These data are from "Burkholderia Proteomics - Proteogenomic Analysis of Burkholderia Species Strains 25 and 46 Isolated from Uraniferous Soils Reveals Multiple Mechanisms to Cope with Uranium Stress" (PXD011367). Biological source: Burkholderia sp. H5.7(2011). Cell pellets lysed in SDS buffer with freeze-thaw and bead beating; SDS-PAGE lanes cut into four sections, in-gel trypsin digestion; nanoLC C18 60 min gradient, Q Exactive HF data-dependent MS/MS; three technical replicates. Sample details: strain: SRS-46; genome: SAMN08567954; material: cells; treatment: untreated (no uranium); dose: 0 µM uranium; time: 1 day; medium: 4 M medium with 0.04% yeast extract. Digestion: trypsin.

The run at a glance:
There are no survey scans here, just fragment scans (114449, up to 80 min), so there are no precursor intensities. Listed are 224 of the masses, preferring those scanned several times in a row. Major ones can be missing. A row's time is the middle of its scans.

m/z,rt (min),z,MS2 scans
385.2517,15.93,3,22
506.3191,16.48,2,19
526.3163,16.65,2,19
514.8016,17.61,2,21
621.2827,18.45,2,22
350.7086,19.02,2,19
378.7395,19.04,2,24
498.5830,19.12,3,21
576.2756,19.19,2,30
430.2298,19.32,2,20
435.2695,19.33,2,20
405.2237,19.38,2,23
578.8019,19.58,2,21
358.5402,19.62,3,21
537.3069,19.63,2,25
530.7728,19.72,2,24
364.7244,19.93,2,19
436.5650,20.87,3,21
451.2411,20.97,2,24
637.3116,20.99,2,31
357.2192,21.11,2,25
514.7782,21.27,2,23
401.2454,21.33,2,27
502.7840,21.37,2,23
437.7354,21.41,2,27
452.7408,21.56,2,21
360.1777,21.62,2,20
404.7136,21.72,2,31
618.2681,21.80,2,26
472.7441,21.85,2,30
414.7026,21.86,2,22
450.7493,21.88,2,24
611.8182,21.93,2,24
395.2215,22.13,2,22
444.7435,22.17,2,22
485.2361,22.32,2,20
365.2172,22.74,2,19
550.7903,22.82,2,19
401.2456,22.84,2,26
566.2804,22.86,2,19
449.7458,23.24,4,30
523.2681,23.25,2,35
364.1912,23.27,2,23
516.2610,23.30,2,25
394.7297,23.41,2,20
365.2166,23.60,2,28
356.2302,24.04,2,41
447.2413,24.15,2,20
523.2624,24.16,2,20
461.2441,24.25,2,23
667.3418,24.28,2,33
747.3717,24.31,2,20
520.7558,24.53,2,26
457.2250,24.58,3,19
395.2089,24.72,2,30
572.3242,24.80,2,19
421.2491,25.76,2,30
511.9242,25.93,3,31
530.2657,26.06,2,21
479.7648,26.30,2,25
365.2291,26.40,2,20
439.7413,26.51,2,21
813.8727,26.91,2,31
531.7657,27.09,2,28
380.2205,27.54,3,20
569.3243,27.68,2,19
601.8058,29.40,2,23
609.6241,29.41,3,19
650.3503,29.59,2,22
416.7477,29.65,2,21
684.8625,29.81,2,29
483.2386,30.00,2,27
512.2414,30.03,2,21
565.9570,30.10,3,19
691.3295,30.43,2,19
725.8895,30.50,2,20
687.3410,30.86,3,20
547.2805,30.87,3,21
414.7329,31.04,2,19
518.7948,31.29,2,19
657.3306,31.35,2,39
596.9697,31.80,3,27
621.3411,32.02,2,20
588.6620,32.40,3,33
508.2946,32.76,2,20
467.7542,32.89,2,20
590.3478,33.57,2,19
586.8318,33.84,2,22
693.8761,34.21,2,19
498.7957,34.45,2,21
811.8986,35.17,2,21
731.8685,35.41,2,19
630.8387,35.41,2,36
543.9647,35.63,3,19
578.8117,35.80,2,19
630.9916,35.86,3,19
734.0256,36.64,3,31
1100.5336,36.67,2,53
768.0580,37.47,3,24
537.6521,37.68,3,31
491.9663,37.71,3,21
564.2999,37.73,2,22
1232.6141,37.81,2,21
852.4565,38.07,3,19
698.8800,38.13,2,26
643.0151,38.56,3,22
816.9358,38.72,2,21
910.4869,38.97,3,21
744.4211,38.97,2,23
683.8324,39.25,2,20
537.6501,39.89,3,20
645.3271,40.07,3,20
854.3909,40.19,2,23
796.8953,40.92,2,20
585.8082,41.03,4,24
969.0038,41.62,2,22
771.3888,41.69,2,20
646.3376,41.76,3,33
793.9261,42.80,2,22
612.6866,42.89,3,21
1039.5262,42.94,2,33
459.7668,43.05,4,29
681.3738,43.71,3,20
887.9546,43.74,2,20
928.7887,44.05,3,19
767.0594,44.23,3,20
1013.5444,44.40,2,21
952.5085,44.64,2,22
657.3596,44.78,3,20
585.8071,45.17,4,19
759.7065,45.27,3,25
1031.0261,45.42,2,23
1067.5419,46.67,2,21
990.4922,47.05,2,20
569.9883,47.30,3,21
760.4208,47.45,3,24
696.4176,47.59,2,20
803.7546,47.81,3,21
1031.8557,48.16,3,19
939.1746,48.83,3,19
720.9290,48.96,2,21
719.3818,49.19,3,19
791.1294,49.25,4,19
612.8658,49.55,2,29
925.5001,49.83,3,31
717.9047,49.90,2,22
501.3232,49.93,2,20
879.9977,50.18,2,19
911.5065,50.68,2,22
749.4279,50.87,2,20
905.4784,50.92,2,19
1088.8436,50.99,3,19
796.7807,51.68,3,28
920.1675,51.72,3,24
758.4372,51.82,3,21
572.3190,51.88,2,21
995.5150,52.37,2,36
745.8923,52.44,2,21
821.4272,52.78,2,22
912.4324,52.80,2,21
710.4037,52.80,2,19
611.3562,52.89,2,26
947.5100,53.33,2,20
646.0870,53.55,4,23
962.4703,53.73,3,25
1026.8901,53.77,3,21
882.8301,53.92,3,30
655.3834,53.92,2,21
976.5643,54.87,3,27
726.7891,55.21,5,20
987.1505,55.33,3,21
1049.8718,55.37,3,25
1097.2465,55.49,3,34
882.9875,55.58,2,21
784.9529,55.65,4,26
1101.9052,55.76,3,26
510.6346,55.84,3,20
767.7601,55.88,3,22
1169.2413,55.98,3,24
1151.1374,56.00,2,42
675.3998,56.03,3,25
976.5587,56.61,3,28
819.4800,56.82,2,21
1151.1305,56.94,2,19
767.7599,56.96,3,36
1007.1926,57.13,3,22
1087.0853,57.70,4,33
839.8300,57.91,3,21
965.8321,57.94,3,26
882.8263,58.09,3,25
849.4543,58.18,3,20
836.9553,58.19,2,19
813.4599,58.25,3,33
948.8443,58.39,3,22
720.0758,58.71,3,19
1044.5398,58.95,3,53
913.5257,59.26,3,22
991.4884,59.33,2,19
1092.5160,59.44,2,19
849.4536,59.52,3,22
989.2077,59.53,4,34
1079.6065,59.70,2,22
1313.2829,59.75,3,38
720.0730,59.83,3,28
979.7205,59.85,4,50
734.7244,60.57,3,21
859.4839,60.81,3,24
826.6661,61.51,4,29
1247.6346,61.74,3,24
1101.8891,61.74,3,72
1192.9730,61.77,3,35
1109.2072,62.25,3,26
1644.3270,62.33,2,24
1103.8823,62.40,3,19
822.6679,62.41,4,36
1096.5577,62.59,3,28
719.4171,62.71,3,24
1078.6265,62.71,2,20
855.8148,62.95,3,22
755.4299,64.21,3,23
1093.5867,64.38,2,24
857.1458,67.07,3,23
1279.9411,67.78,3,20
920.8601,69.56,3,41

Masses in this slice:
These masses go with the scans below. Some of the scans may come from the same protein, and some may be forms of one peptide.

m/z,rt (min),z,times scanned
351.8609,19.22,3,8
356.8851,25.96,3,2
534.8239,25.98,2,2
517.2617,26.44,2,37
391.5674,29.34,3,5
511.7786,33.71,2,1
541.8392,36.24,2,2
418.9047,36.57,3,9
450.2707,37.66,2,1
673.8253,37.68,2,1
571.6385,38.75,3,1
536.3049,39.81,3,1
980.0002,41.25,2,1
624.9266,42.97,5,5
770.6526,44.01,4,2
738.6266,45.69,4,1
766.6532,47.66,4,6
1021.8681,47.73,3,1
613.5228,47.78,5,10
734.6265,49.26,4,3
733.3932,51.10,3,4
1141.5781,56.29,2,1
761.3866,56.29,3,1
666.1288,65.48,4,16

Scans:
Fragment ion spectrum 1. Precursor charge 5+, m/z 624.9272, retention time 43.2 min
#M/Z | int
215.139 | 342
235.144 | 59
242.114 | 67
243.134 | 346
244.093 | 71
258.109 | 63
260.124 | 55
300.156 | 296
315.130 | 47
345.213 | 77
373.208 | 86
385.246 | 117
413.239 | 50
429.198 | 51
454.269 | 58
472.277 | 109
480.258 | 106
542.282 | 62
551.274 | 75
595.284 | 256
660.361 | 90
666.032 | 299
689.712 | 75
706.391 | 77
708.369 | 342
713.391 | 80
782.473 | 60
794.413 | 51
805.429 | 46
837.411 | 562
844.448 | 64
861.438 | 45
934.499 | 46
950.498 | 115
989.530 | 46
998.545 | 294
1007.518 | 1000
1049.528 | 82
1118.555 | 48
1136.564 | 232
Assignments: none made
Ranking: no peptide assigned

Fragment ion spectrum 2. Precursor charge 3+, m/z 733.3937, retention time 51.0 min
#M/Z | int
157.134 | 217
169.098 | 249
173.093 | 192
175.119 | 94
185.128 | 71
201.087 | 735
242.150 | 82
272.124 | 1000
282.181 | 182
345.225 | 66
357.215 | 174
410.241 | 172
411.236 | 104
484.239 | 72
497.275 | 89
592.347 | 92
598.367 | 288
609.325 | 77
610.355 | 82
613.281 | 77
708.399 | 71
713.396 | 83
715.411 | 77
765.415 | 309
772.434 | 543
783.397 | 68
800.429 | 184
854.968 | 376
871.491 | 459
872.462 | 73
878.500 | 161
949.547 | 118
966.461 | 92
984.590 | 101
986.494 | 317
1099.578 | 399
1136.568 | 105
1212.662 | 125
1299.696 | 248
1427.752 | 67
Assignments:
609.325,y5
708.399,y6 +V
765.415,y7 +G
878.500,y8 +I
949.547,y9 +A
783.397,b8
1136.568,b13
Ranking:
1. VAPISEGEPAAGGLAIGVYDALK (strong, 90%)

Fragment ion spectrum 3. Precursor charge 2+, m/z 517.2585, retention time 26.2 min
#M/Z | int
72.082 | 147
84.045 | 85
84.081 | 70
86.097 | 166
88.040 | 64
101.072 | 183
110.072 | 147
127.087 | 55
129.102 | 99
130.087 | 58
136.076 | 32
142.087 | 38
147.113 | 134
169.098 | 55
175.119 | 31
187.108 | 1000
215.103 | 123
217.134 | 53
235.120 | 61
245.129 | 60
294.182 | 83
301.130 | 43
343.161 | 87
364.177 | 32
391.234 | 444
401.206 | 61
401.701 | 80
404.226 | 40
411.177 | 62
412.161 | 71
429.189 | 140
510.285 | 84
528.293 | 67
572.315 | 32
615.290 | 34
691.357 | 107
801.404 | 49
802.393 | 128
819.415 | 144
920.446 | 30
Assignments:
147.113,y1 +K
294.182,y2 +F
391.234,y3 +P
528.293,y4 +H
691.357,y5 +Y
819.415,y6 +Q
215.103,b2 +DV
343.161,b3 +Q
129.102,y1-H2O
130.087,y1-NH3
510.285,y4-H2O
802.393,y6-NH3
401.701,y6-NH3++
88.040,a1
187.108,a2
217.134,internal-PF-CO
235.120,internal-HP
245.129,internal-PF
301.130,internal-YH
429.189,internal-QYH
72.082,Imm-V
84.045,Imm-Q-NH3
84.081,Imm-K-NH3
101.072,Imm-Q
110.072,Imm-H
136.076,Imm-Y
Ranking:
1. DVQYHPFK (very strong, 99%)

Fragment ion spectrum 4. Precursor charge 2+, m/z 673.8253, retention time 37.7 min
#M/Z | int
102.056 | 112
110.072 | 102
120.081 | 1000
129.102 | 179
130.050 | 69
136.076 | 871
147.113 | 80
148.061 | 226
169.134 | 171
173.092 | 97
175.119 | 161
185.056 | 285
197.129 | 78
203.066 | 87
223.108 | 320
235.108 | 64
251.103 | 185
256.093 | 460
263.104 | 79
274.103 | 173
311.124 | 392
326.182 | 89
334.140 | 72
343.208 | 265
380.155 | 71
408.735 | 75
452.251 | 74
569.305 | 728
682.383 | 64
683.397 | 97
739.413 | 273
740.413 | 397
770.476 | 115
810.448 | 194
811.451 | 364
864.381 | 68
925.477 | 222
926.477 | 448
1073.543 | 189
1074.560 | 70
Assignments:
175.119,y1 +R
343.208,y3 +PA
569.305,y5 +PE
682.383,y6 +L
739.413,y7 +G
810.448,y8 +A
925.477,y9 +D
203.066,b2 +DS
274.103,b3 +A
326.182,y3-NH3
185.056,b2-H2O
256.093,b3-H2O
235.108,internal-FD-CO
263.104,internal-FD
334.140,internal-AFD
102.056,Imm-E
120.081,Imm-F
740.413,y7 iso1
811.451,y8 iso1
926.477,y9 iso1
Ranking:
1. DSAFDAGLPEPAR via the M+1 peak (very strong, 99%)

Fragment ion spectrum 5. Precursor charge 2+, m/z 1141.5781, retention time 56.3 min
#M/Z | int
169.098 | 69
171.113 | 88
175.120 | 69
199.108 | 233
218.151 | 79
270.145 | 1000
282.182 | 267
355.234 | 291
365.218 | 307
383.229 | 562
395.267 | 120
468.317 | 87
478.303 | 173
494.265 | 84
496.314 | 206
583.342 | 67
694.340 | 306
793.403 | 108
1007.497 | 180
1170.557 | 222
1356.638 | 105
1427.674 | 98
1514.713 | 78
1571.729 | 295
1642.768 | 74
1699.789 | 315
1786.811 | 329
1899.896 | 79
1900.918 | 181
Assignments:
218.151,y2 +AK
365.218,y3 +F
494.265,y4 +E
694.340,y6 +AE
793.403,y7 +V
1007.497,y9 +DV
1170.557,y10 +Y
1356.638,y11 +W
1427.674,y12 +A
1514.713,y13 +S
1571.729,y14 +G
1642.768,y15 +A
1699.789,y16 +G
1786.811,y17 +S
1899.896,y18 +L
199.108,b2 +TP
270.145,b3 +A
383.229,b4 +I
496.314,b5 +L
583.342,b6 +S
478.303,b5-H2O
171.113,a2
355.234,a4
468.317,a5
169.098,internal-PA
282.182,internal-PAI
Ranking:
1. TPAILSGAGSAWYDVVAEEFAK (very strong, 99%)

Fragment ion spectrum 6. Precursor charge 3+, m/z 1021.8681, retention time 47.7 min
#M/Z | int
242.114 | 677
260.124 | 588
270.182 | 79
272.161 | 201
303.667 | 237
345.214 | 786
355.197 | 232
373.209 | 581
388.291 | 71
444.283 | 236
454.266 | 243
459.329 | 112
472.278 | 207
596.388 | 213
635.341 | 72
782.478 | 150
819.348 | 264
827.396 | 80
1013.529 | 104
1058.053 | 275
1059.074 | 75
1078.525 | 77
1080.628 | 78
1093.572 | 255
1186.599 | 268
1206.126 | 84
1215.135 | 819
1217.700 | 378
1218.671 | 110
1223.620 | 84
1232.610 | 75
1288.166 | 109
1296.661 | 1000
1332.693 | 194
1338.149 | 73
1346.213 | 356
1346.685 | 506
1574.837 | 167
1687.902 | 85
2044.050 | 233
Assignments:
388.291,y3 +LKK
459.329,y4 +A
596.388,y5 +H
782.478,y6 +W
1080.628,y9 +NAL
1217.700,y10 +H
1332.693,y11 +D
1574.837,y13 +EL
1687.902,y14 +I
2044.050,y17 +PQM
1058.053,y18++ +A
1093.572,y19++ +A
1186.599,y21++ +GE
1215.135,y22++ +G
1296.661,y23++ +Y
1346.213,y24++ +V
260.124,b3 +TTG
373.209,b4 +I
472.278,b5 +V
635.341,b6 +Y
1013.529,y17-H2O++
1206.126,y22-H2O++
1288.166,y23-NH3++
242.114,b3-H2O
355.197,b4-H2O
454.266,b5-H2O
345.214,a4
444.283,a5
270.182,internal-GIV
272.161,internal-TGI
Ranking:
1. TTGIVYGGEAAPQMIELDHNALWHALKK (very strong, 99%)

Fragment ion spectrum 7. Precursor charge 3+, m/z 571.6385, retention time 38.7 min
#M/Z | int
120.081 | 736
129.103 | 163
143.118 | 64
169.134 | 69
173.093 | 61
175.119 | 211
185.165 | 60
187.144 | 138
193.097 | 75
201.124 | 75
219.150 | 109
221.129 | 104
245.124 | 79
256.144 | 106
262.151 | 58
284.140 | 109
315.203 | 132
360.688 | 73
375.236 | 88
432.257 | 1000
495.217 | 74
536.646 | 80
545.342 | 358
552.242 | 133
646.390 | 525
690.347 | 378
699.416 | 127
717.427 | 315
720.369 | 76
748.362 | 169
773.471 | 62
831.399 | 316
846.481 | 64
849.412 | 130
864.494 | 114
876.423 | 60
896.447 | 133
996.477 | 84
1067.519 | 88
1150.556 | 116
Assignments:
175.119,y1 +R
262.151,y2 +S
375.236,y3 +L
432.257,y4 +G
545.342,y5 +I
646.390,y6 +T
717.427,y7 +A
864.494,y8 +F
495.217,b4
552.242,b5 +G
748.362,b7 +PV
849.412,b8 +T
996.477,b9 +F
1067.519,b10 +A
245.124,y2-NH3
699.416,y7-H2O
846.481,y8-H2O
831.399,b8-H2O
1150.556,b11-H2O
201.124,a2
720.369,a7
173.093,internal-AT
120.081,Imm-F
Ranking:
1. VEEHGPVTFATIGLSR (very strong, 99%)

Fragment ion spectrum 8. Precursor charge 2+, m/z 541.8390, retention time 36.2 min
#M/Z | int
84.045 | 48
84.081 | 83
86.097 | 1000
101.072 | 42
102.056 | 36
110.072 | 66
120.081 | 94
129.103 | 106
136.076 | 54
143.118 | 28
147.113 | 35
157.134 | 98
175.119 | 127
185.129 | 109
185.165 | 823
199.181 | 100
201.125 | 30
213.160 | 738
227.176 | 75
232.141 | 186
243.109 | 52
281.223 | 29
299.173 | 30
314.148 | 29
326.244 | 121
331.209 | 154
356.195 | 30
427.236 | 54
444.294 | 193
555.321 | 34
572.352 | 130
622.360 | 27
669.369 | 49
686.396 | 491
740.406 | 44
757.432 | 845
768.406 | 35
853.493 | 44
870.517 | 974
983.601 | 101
Assignments:
175.119,y1 +R
232.141,y2 +G
331.209,y3 +V
444.294,y4 +L
572.352,y5 +Q
686.396,y6 +N
757.432,y7 +A
870.517,y8 +L
983.601,y9 +L
213.160,b2 +VL
326.244,b3 +L
555.321,y5-NH3
669.369,y6-NH3
740.406,y7-NH3
853.493,y8-NH3
622.360,b6-NH3
185.165,a2
157.134,internal-LA-CO
185.129,internal-LA
199.181,internal-LL-CO
227.176,internal-LL
243.109,internal-NQ
299.173,internal-LAN
314.148,internal-ANQ
356.195,internal-NQL
84.045,Imm-Q-NH3
86.097,Imm-L/I
101.072,Imm-Q
Ranking:
1. VLLANQLVGR (very strong, 99%)

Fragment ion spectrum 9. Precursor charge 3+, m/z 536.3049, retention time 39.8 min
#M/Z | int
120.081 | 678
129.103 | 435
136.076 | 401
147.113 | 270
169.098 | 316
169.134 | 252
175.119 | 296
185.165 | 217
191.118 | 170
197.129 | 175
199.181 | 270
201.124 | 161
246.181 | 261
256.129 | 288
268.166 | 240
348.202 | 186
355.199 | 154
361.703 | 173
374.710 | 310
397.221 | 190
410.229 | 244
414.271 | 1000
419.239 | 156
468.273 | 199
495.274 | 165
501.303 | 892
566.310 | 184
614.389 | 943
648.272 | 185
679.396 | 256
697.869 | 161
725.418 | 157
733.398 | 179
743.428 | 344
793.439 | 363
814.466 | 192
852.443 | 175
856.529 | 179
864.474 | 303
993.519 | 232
Assignments:
147.113,y1 +K
246.181,y2 +V
414.271,y4 +PA
501.303,y5 +S
614.389,y6 +I
743.428,y7 +E
814.466,y8 +A
169.098,b2 +AP
419.239,b4 +LH
566.310,b5 +F
679.396,b6 +L
793.439,b7 +N
397.221,b7++
864.474,b8 +A
993.519,b9 +E
129.103,y1-H2O
725.418,y7-H2O
201.124,internal-IS
256.129,internal-SPA
268.166,internal-PAV
348.202,internal-PLH
355.199,internal-SPAV
495.274,internal-PLHF
120.081,Imm-F
Ranking:
1. APLHFLNAEISPAVK (very strong, 99%)

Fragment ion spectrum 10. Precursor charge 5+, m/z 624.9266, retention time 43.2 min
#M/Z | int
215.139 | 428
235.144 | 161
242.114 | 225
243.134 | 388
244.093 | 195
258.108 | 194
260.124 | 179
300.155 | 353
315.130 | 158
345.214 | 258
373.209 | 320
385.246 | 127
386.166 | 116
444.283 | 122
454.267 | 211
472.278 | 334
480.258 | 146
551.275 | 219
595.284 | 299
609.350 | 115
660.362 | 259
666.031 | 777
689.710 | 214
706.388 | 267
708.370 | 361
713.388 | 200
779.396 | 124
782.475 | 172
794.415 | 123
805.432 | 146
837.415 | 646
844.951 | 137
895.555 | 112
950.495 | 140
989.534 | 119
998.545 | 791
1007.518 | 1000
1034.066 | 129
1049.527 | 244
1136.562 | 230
Assignments: none made
Ranking: no confident match

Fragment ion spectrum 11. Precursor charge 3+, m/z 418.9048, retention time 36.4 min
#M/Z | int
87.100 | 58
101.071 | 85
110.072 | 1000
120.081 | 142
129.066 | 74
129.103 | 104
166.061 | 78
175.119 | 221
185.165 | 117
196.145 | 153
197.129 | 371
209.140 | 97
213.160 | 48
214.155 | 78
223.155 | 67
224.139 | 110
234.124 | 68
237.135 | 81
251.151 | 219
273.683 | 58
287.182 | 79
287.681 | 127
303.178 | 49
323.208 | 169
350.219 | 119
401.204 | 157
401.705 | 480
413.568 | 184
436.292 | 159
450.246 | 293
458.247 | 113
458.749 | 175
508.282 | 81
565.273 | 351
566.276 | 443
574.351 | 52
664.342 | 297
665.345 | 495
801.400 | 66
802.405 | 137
Assignments:
175.119,y1 +R
303.178,y2 +Q
450.246,y3 +F
565.273,y4 +D
664.342,y5 +V
801.400,y6 +H
401.204,y6++
224.139,b2-H2O
323.208,b3-H2O
436.292,b4-H2O
287.182,b5-H2O++
101.071,a1
214.155,a2
185.165,internal-LV-CO
209.140,internal-HV-CO
213.160,internal-LV
223.155,internal-LH-CO
237.135,internal-HV
251.151,internal-LH
350.219,internal-VLH
110.072,Imm-H
120.081,Imm-F
Ranking:
1. QLVLHVDFQR (very strong, 99%)

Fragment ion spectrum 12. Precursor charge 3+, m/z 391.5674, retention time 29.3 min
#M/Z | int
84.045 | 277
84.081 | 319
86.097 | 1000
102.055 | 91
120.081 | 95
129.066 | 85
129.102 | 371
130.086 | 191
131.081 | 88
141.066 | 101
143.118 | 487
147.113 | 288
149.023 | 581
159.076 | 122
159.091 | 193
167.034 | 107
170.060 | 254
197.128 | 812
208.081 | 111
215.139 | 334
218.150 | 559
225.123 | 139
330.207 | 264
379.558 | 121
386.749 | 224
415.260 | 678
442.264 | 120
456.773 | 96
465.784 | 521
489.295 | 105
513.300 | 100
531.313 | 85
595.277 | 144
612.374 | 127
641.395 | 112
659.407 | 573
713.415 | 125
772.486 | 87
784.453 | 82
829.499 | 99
Assignments: none made
Ranking: unknown

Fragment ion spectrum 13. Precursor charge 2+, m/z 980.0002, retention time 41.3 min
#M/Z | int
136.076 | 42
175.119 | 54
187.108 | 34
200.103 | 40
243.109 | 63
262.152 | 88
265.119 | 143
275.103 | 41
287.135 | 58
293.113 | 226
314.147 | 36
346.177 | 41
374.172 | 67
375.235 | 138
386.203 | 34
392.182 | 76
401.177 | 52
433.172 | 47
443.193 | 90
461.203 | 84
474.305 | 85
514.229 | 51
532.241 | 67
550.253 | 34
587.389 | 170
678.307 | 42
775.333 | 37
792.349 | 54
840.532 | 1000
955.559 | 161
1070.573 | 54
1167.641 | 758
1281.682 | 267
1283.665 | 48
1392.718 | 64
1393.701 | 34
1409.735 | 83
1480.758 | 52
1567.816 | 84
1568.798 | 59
Assignments:
175.119,y1 +R
262.152,y2 +S
375.235,y3 +L
474.305,y4 +V
587.389,y5 +L
840.532,y8 +PGV
955.559,y9 +D
1167.641,y11 +PD
1281.682,y12 +N
1409.735,y13 +Q
1567.816,y15 +SA
293.113,b2 +EY
392.182,b3 +V
550.253,b5 +SA
678.307,b6 +Q
792.349,b7 +N
1392.718,y13-NH3
275.103,b2-H2O
374.172,b3-H2O
461.203,b4-H2O
532.241,b5-H2O
775.333,b7-NH3
265.119,a2
187.108,internal-VS
200.103,internal-AQ
243.109,internal-QN
287.135,internal-SAQ
314.147,internal-AQN
386.203,internal-VSAQ
401.177,internal-SAQN
136.076,Imm-Y
Ranking:
1. EYVSAQNPDDPGVLVLSR (very strong, 99%)

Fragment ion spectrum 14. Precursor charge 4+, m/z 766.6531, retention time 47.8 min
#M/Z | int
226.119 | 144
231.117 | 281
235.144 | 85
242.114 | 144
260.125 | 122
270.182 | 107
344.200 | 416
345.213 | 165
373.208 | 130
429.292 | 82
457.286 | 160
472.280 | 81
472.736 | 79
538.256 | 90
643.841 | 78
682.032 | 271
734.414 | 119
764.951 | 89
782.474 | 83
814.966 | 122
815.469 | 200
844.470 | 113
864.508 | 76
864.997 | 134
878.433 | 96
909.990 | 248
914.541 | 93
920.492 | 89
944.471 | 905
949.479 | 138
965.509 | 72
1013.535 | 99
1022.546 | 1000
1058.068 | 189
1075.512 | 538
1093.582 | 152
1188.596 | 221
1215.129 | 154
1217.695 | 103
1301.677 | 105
The same neutral mass as scan 6, at another charge and at about the same time. Shared peaks include scan 6's b3, b4, b5, y6, y10, y18++, y19++ and y22++.
Assignments:
782.474,y6
1217.695,y10
844.470,y14++
909.990,y15++ +M
1022.546,y17++ +PQ
682.032,y17+++
1058.068,y18++ +A
1093.582,y19++ +A
1215.129,y22++ +GGE
260.125,b3 +TTG
373.208,b4 +I
472.280,b5 +V
878.433,b9
949.479,b10 +A
965.509,y16-NH3++
1013.535,y17-H2O++
242.114,b3-H2O
345.213,a4
226.119,internal-PQ
270.182,internal-GIV
Ranking:
1. TTGIVYGGEAAPQMIELDHNALWHALKK (strong, 90%)

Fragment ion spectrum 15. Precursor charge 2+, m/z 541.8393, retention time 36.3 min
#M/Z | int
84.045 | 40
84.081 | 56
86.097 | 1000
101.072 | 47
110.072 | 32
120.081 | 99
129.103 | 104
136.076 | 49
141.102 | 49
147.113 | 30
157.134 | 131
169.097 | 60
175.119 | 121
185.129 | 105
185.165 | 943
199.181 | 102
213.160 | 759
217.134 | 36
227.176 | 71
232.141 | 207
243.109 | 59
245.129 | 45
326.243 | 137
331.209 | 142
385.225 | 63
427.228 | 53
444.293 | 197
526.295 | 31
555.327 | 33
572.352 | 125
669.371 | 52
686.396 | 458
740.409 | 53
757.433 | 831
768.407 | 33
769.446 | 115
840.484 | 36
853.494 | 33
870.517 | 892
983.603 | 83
Same precursor as scan 8 and at about the same time. Recurring here: scan 8's y2, y3, y4, y5, y6, y7, y8 and y9.
Assignments:
175.119,y1 +R
232.141,y2 +G
331.209,y3 +V
444.293,y4 +L
572.352,y5 +Q
686.396,y6 +N
757.433,y7 +A
870.517,y8 +L
983.603,y9 +L
213.160,b2 +VL
326.243,b3 +L
555.327,y5-NH3
669.371,y6-NH3
740.409,y7-NH3
853.494,y8-NH3
185.165,a2
157.134,internal-LA-CO
185.129,internal-LA
199.181,internal-LL-CO
227.176,internal-LL
243.109,internal-NQ
427.228,internal-LANQ
84.045,Imm-Q-NH3
86.097,Imm-L/I
101.072,Imm-Q
Ranking:
1. VLLANQLVGR (very strong, 99%)

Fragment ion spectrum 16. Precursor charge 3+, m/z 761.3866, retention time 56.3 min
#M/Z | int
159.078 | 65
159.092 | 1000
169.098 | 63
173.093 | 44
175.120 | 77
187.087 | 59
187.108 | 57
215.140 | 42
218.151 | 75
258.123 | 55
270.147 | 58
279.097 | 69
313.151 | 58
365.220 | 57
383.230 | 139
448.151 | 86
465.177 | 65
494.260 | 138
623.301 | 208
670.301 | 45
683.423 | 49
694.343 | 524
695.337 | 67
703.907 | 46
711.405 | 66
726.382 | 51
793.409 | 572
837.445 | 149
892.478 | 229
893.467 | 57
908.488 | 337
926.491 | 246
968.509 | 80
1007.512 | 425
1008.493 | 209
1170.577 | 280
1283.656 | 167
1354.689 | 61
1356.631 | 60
The same neutral mass as scan 5, in a different charge state and at about the same time. Recurring here: that scan's y2, y3, y4, y6, y7, y9, y10 and y11.
Assignments:
218.151,y2 +AK
365.220,y3 +F
494.260,y4 +E
623.301,y5 +E
694.343,y6 +A
793.409,y7 +V
892.478,y8 +V
1007.512,y9 +D
1170.577,y10 +Y
1356.631,y11 +W
270.147,b3 +TPA
383.230,b4 +I
711.405,b8
926.491,b11 +GSA
670.301,y11-NH3++
837.445,b10-H2O
908.488,b11-H2O
159.078,internal-SA
169.098,internal-PA
258.123,internal-AW
279.097,internal-YD
465.177,internal-WYD
159.092,Imm-W
Ranking:
1. TPAILSGAGSAWYDVVAEEFAK (very strong, 99%)

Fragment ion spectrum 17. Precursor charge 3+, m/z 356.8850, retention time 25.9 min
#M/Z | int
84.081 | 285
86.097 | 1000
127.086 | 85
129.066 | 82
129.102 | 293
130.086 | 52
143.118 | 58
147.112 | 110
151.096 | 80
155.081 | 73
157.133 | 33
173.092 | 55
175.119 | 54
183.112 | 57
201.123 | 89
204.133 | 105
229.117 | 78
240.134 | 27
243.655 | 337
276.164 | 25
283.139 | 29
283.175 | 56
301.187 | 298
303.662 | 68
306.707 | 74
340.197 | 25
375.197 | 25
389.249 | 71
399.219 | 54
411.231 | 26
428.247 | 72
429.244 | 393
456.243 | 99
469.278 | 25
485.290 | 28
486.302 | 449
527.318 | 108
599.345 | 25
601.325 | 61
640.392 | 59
Assignments:
147.112,y1 +K
204.133,y2 +G
301.187,y3 +P
151.096,y3++
429.244,y5 +AG
599.345,y7 +GL
485.290,y10++ +KEL
527.318,b5
640.392,b6 +L
129.102,y1-H2O
130.086,y1-NH3
283.175,y3-H2O
340.197,y4-H2O
127.086,internal-GP-CO
129.066,internal-AG
155.081,internal-GP
283.139,internal-AGPG
428.247,internal-KELG
84.081,Imm-K-NH3
86.097,Imm-L/I
Ranking:
1. VKELGLAGPGK (very strong, 99%)

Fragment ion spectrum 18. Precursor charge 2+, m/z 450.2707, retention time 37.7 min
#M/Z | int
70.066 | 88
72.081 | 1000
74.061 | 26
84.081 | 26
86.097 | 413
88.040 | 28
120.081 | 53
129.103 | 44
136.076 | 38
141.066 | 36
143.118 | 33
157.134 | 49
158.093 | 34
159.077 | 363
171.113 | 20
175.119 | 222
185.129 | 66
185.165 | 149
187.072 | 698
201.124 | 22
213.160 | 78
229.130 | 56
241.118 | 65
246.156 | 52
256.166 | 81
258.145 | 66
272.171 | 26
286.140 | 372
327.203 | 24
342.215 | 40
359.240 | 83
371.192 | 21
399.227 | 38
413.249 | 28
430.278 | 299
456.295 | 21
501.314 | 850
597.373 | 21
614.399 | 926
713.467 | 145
Assignments:
175.119,y1 +R
246.156,y2 +A
359.240,y3 +L
430.278,y4 +A
501.314,y5 +A
614.399,y6 +L
713.467,y7 +V
187.072,b2 +DA
286.140,b3 +V
399.227,b4 +L
158.093,y1-NH3
229.130,y2-NH3
342.215,y3-NH3
413.249,y4-NH3
597.373,y6-NH3
88.040,a1
159.077,a2
258.145,a3
143.118,internal-AV-CO
157.134,internal-LA-CO
171.113,internal-AV
185.129,internal-LA
185.165,internal-VL-CO
213.160,internal-VL
256.166,internal-LAA
327.203,internal-AALA
72.081,Imm-V
86.097,Imm-L/I
Ranking:
1. DAVLAALAR (very strong, 99%)

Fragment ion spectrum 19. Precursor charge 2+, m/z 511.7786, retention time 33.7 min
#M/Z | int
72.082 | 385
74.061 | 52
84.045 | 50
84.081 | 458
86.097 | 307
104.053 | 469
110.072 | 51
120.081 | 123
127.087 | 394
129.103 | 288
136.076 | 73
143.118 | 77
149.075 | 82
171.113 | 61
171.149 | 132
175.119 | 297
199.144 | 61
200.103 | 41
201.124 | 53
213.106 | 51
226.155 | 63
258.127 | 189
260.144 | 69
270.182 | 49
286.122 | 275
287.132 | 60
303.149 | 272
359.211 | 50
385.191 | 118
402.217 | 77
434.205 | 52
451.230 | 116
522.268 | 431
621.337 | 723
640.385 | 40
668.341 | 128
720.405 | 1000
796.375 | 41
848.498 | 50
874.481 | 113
Assignments:
175.119,y1 +R
451.230,y3 +FE
522.268,y4 +A
621.337,y5 +V
720.405,y6 +V
303.149,b2 +MK(+43.01)
402.217,b3 +V
287.132,y2-NH3
434.205,y3-NH3
874.481,y7-NH3
286.122,b2-NH3
385.191,b3-NH3
143.118,internal-VA-CO
171.113,internal-VA
171.149,internal-VV-CO
199.144,internal-VV
270.182,internal-VVA
72.082,Imm-V
84.045,Imm-E-H2O
104.053,Imm-M
120.081,Imm-F
Ranking:
1. MK(+43.01)VVAFER (weak, 50%)
2. (+43.01)-MKVVAFER (weak, 40%)
Too few site-determining ions to place the modification firmly.

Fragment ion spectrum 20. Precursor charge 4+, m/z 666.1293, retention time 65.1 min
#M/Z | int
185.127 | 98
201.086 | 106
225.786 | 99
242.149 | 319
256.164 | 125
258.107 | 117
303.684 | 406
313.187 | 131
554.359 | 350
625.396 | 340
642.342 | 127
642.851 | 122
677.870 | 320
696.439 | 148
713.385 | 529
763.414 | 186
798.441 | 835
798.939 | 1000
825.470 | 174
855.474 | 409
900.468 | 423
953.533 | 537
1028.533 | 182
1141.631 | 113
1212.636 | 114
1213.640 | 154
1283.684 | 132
Assignments: none made
Ranking: not identified

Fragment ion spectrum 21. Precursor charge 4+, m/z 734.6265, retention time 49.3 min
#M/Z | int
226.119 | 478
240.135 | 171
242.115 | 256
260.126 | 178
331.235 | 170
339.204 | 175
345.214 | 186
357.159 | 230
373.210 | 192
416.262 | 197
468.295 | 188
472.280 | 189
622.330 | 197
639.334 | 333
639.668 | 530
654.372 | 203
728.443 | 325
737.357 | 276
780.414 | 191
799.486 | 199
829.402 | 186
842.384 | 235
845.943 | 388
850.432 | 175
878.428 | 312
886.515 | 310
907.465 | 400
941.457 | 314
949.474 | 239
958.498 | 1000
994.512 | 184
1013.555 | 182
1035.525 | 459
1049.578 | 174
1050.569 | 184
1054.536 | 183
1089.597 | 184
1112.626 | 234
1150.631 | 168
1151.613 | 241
Against scan 6, this peptide measures about 128.11 Da lighter. The peaks in common include scan 6's b3, b4 and b5. Shifted by that mass: that scan's y6 to 654.372 (y5 here), y10 to 1089.597 (y9 here).
Assignments:
331.235,y3 +ALK
468.295,y4 +H
654.372,y5 +W
1089.597,y9
780.414,y13++
845.943,y14++ +M
958.498,y16++ +PQ
639.334,y16+++
260.126,b3 +TTG
373.210,b4 +I
472.280,b5 +V
878.428,b9
949.474,b10 +A
242.115,b3-H2O
345.214,a4
850.432,a9
240.135,internal-AAP
357.159,internal-PQM
639.668,y16+++ iso1
Ranking:
1. TTGIVYGGEAAPQMIELDHNALWHALK (strong, 90%)
Further peaks fit a co-eluting peptide: EALDFSQPYTYSAAQLIQR [z=3] - y3 416.262, y6 728.443, y7 799.486, y8 886.515, y9 1049.578, y10 1150.631

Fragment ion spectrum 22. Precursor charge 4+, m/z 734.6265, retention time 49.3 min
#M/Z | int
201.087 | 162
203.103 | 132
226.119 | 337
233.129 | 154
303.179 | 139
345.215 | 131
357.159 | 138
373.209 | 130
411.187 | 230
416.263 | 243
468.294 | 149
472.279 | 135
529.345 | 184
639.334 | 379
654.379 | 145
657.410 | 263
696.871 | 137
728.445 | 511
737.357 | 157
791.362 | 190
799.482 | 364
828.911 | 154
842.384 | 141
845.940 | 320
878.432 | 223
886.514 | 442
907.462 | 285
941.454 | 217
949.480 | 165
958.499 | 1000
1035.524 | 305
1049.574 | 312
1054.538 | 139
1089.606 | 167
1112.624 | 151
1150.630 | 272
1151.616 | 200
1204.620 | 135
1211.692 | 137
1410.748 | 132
The same precursor as scan 21 and at about the same time. The peaks in common include that scan's b9, b10, y4, y5, y9, y14++, y16++ and y16+++.
Assignments:
468.294,y4
654.379,y5 +W
1089.606,y9
1204.620,y10 +D
845.940,y14++
958.499,y16++ +PQ
639.334,y16+++
203.103,b2 +TT
373.209,b4 +GI
472.279,b5 +V
878.432,b9
949.480,b10 +A
345.215,a4
357.159,internal-PQM
Ranking:
1. TTGIVYGGEAAPQMIELDHNALWHALK (strong, 90%)
Further peaks fit a co-eluting peptide: EALDFSQPYTYSAAQLIQR [z=3] - b2 201.087, y2 303.179, y3 416.263, y4 529.345, y5 657.410, y6 728.445, b7 791.362, y7 799.482, y8 886.514, y9 1049.574, y10 1150.630, y12 1410.748

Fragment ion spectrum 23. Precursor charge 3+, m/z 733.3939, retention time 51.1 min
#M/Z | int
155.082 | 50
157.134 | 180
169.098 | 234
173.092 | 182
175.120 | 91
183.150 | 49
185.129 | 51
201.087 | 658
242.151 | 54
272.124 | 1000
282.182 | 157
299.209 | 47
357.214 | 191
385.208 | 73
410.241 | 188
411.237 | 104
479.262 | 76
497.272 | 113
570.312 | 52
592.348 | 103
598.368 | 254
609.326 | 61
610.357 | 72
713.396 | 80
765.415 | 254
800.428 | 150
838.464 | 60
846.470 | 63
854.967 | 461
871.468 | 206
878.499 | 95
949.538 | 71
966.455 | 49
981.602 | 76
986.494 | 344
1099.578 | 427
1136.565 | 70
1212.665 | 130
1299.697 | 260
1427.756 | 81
The same precursor as scan 2 and at about the same time. The peaks in common include scan 2's b13, y5, y7, y8 and y9.
Assignments:
609.326,y5
765.415,y7 +GV
878.499,y8 +I
949.538,y9 +A
1136.565,b13
Ranking:
1. VAPISEGEPAAGGLAIGVYDALK (weak, 60%)
2. other (weak, 40%)

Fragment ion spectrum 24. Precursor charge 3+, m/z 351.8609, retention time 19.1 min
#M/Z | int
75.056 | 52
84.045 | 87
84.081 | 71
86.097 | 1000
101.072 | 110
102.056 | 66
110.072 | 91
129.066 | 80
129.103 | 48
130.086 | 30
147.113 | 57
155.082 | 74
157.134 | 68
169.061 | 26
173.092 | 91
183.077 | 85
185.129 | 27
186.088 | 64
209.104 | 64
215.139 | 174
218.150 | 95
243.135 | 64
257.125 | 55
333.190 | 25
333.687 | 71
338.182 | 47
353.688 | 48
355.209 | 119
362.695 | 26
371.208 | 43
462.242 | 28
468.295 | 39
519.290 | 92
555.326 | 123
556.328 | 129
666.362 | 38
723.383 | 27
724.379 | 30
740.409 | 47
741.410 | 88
Assignments:
147.113,y1 +K
218.150,y2 +A
355.209,y3 +H
468.295,y4 +L
555.326,y5 +S
740.409,y7 +GQ
243.135,b2 +IE
129.103,y1-H2O
130.086,y1-NH3
338.182,y3-NH3
666.362,y6-NH3
333.190,y6-H2O++
333.687,y6-NH3++
723.383,y7-NH3
215.139,a2
129.066,internal-AG
186.088,internal-GQ
209.104,internal-HA
257.125,internal-AGQ
84.045,Imm-E-H2O
84.081,Imm-K-NH3
86.097,Imm-L/I
101.072,Imm-Q
102.056,Imm-E
110.072,Imm-H
Ranking:
1. IEAGQSLHAK (very strong, 99%)

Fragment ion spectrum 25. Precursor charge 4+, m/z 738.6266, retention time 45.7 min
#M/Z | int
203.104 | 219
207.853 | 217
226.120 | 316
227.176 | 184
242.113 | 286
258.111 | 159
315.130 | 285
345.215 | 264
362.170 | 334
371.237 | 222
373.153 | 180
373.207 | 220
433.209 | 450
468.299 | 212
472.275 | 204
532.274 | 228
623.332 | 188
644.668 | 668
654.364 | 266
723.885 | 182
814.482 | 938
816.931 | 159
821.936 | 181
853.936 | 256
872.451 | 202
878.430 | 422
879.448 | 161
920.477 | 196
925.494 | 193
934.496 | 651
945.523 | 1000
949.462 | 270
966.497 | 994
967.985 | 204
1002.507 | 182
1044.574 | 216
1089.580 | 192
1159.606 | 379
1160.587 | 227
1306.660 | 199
Compared with scan 21, this peptide measures about 16.00 Da heavier. Shared peaks include that scan's b4, b5, b9, b10, y4, y5 and y9. Shifted by that mass, divided by the ion's charge: scan 21's y14++ to 853.936, y16++ to 966.497, y16+++ to 644.668.
Assignments:
468.299,y4
654.364,y5 +W
1089.580,y9
723.885,y12++ +ELD
853.936,y14++ +M(+15.99)I
966.497,y16++ +PQ
644.668,y16+++
203.104,b2 +TT
373.207,b4 +GI
472.275,b5 +V
878.430,b9
949.462,b10 +A
821.936,y14-CH4SO++
934.496,y16-CH4SO++
242.113,b3-H2O
1002.507,b11-H2O
345.215,a4
258.111,internal-GEA
315.130,internal-GGEA
373.153,internal-PQM(+15.99)
Ranking:
1. TTGIVYGGEAAPQM(+15.99)IELDHNALWHALK (strong, 90%)
Further peaks fit a co-eluting peptide: AVFDVMGVQNVVAK [z=2] - b4 433.209, b5 532.274, y8 814.482, y9 945.523, b11 1160.587

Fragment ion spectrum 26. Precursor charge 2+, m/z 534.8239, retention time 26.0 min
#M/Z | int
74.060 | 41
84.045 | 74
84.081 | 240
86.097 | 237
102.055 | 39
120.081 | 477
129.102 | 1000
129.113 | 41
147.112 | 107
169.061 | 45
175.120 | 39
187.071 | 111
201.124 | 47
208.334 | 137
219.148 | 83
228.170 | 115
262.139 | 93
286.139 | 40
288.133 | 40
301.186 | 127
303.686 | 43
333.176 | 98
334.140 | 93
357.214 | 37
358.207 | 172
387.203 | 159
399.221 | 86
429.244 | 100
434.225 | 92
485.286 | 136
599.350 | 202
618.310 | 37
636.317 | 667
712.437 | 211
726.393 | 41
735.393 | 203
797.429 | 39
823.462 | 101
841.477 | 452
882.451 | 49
The same neutral mass as scan 17, in a different charge state and at about the same time. Shared peaks include that scan's y1, y3, y5, y7 and y10++.
Assignments:
147.112,y1 +K
301.186,y3 +PG
358.207,y4 +G
429.244,y5 +A
599.350,y7 +GL
712.437,y8 +L
841.477,y9 +E
485.286,y10++ +K
228.170,b2 +VK
357.214,b3 +E
129.102,y1-H2O
823.462,y9-H2O
84.045,Imm-E-H2O
84.081,Imm-K-NH3
86.097,Imm-L/I
102.055,Imm-E
Ranking:
1. VKELGLAGPGK (very strong, 99%)

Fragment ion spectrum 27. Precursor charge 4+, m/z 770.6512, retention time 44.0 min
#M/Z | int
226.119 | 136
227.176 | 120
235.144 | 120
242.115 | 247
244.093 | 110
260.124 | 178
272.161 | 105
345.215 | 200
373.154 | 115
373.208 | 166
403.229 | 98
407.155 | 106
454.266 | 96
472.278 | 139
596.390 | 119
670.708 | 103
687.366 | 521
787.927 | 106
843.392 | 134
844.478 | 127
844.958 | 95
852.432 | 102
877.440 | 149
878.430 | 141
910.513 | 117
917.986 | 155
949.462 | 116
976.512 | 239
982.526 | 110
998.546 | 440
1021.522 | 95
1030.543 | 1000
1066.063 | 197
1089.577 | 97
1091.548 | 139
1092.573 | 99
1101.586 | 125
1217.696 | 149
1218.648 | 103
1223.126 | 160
Compared with scan 14, the neutral mass is about 15.99 Da heavier. Shared peaks include scan 14's b3, b4, b5, b9, b10, y10 and y14++. Shifted by that mass, divided by the ion's charge: that scan's y15++ to 917.986, y17++ to 1030.543, y17+++ to 687.366, y18++ to 1066.063, y19++ to 1101.586.
Assignments:
596.390,y5
1217.696,y10
787.927,y13++ +ELD
844.478,y14++ +I
917.986,y15++ +M(+15.99)
1030.543,y17++ +PQ
687.366,y17+++
1066.063,y18++ +A
1101.586,y19++ +A
1223.126,y22++ +GGE
260.124,b3 +TTG
373.208,b4 +I
472.278,b5 +V
878.430,b9
949.462,b10 +A
998.546,y17-CH4SO++
1092.573,y19-H2O++
242.115,b3-H2O
454.266,b5-H2O
345.215,a4
226.119,internal-PQ
244.093,internal-GGE
272.161,internal-TGI
373.154,internal-PQM(+15.99)
407.155,internal-YGGE
Ranking:
1. TTGIVYGGEAAPQM(+15.99)IELDHNALWHALKK (strong, 90%)

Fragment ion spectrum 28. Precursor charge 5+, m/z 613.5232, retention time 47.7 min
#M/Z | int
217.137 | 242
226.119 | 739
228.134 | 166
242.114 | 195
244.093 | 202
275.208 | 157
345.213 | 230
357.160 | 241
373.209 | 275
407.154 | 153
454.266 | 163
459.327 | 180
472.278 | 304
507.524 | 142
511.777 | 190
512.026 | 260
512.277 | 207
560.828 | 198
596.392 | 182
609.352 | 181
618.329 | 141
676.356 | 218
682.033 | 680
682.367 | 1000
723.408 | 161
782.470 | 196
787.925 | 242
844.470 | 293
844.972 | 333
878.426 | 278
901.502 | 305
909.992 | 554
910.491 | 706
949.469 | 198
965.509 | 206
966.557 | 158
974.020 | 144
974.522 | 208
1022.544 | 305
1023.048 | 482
The same neutral mass as scan 6, in a different charge state and at about the same time. Recurring here: scan 6's b4, b5, y4, y5 and y6.
Assignments:
275.208,y2 +KK
459.327,y4 +AL
596.392,y5 +H
782.470,y6 +W
609.352,y10++
723.408,y12++ +LD
787.925,y13++ +E
844.470,y14++ +I
909.992,y15++ +M
974.020,y16++ +Q
1022.544,y17++ +P
682.033,y17+++
373.209,b4
472.278,b5 +V
878.426,b9
949.469,b10 +A
965.509,y16-NH3++
242.114,b3-H2O
454.266,b5-H2O
345.213,a4
226.119,internal-PQ
244.093,internal-GGE
357.160,internal-PQM
407.154,internal-YGGE
682.367,y17+++ iso1
844.972,y14++ iso1
910.491,y15++ iso1
974.522,y16++ iso1
1023.048,y17++ iso1
Ranking:
1. TTGIVYGGEAAPQMIELDHNALWHALKK (very strong, 99%)

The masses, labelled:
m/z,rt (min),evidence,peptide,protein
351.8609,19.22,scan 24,IEAGQSLHAK,rplY
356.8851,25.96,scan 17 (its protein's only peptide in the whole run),VKELGLAGPGK,Thioredoxin-like [2Fe-2S] ferredoxin family protein (A0AA88Z5K2) (rests on one peptide)
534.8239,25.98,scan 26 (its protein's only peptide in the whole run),VKELGLAGPGK,Thioredoxin-like [2Fe-2S] ferredoxin family protein (A0AA88Z5K2) (rests on one peptide)
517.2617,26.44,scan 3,DVQYHPFK,rplY
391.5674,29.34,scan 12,unknown,-
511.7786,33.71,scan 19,MK(+43.01)VVAFER (site uncertain),rplY
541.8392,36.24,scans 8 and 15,VLLANQLVGR,Amino acid deaminase (A0AB74D2B8)
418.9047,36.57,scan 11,QLVLHVDFQR,rplY
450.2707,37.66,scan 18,DAVLAALAR,Amino acid deaminase (A0AB74D2B8)
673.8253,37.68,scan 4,DSAFDAGLPEPAR via the M+1 peak,Amino acid deaminase (A0AB74D2B8)
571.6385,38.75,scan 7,VEEHGPVTFATIGLSR,Trehalose-6-phosphate synthase (A0A118DAM6)
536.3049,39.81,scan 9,APLHFLNAEISPAVK,a variant or close relative of rplY
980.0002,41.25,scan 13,EYVSAQNPDDPGVLVLSR,Trehalose-6-phosphate synthase (A0A118DAM6)
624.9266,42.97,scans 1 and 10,unknown,-
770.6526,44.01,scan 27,TTGIVYGGEAAPQM(+15.99)IELDHNALWHALKK,rplY
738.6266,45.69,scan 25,TTGIVYGGEAAPQM(+15.99)IELDHNALWHALK,rplY
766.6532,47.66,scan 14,TTGIVYGGEAAPQMIELDHNALWHALKK,rplY
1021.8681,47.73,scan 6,TTGIVYGGEAAPQMIELDHNALWHALKK,rplY
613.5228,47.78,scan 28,TTGIVYGGEAAPQMIELDHNALWHALKK,rplY
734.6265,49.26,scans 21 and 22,TTGIVYGGEAAPQMIELDHNALWHALK,rplY
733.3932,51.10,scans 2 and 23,VAPISEGEPAAGGLAIGVYDALK,Trehalose-6-phosphate synthase (A0A118DAM6)
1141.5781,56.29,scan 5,TPAILSGAGSAWYDVVAEEFAK,Amino acid deaminase (A0AB74D2B8)
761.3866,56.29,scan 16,TPAILSGAGSAWYDVVAEEFAK,Amino acid deaminase (A0AB74D2B8)
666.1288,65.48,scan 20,unknown,-

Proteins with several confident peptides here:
- Scans 2, 7 and 13: 3 peptides of Trehalose-6-phosphate synthase (WI38_27050, A0A118DAM6, Burkholderia ubonensis). These scans cover residues 11-33, 56-71 and 378-395 of its 462 residues. Scan 23 may belong here too.
- Scans 3, 6, 9, 11, 14, 19, 21, 22, 24, 25, 27 and 28: 7 peptides of Large ribosomal subunit protein bL25 (rplY, A0AB74CY01, Burkholderia ubonensis) or of its close relatives.
- Scans 4, 5, 8, 15, 16 and 18: 4 peptides of Amino acid deaminase (DF015_24320, A0AB74D2B8, Burkholderia ubonensis). These scans cover residues 116-125, 188-196, 242-263 and 335-347 of its 426 residues.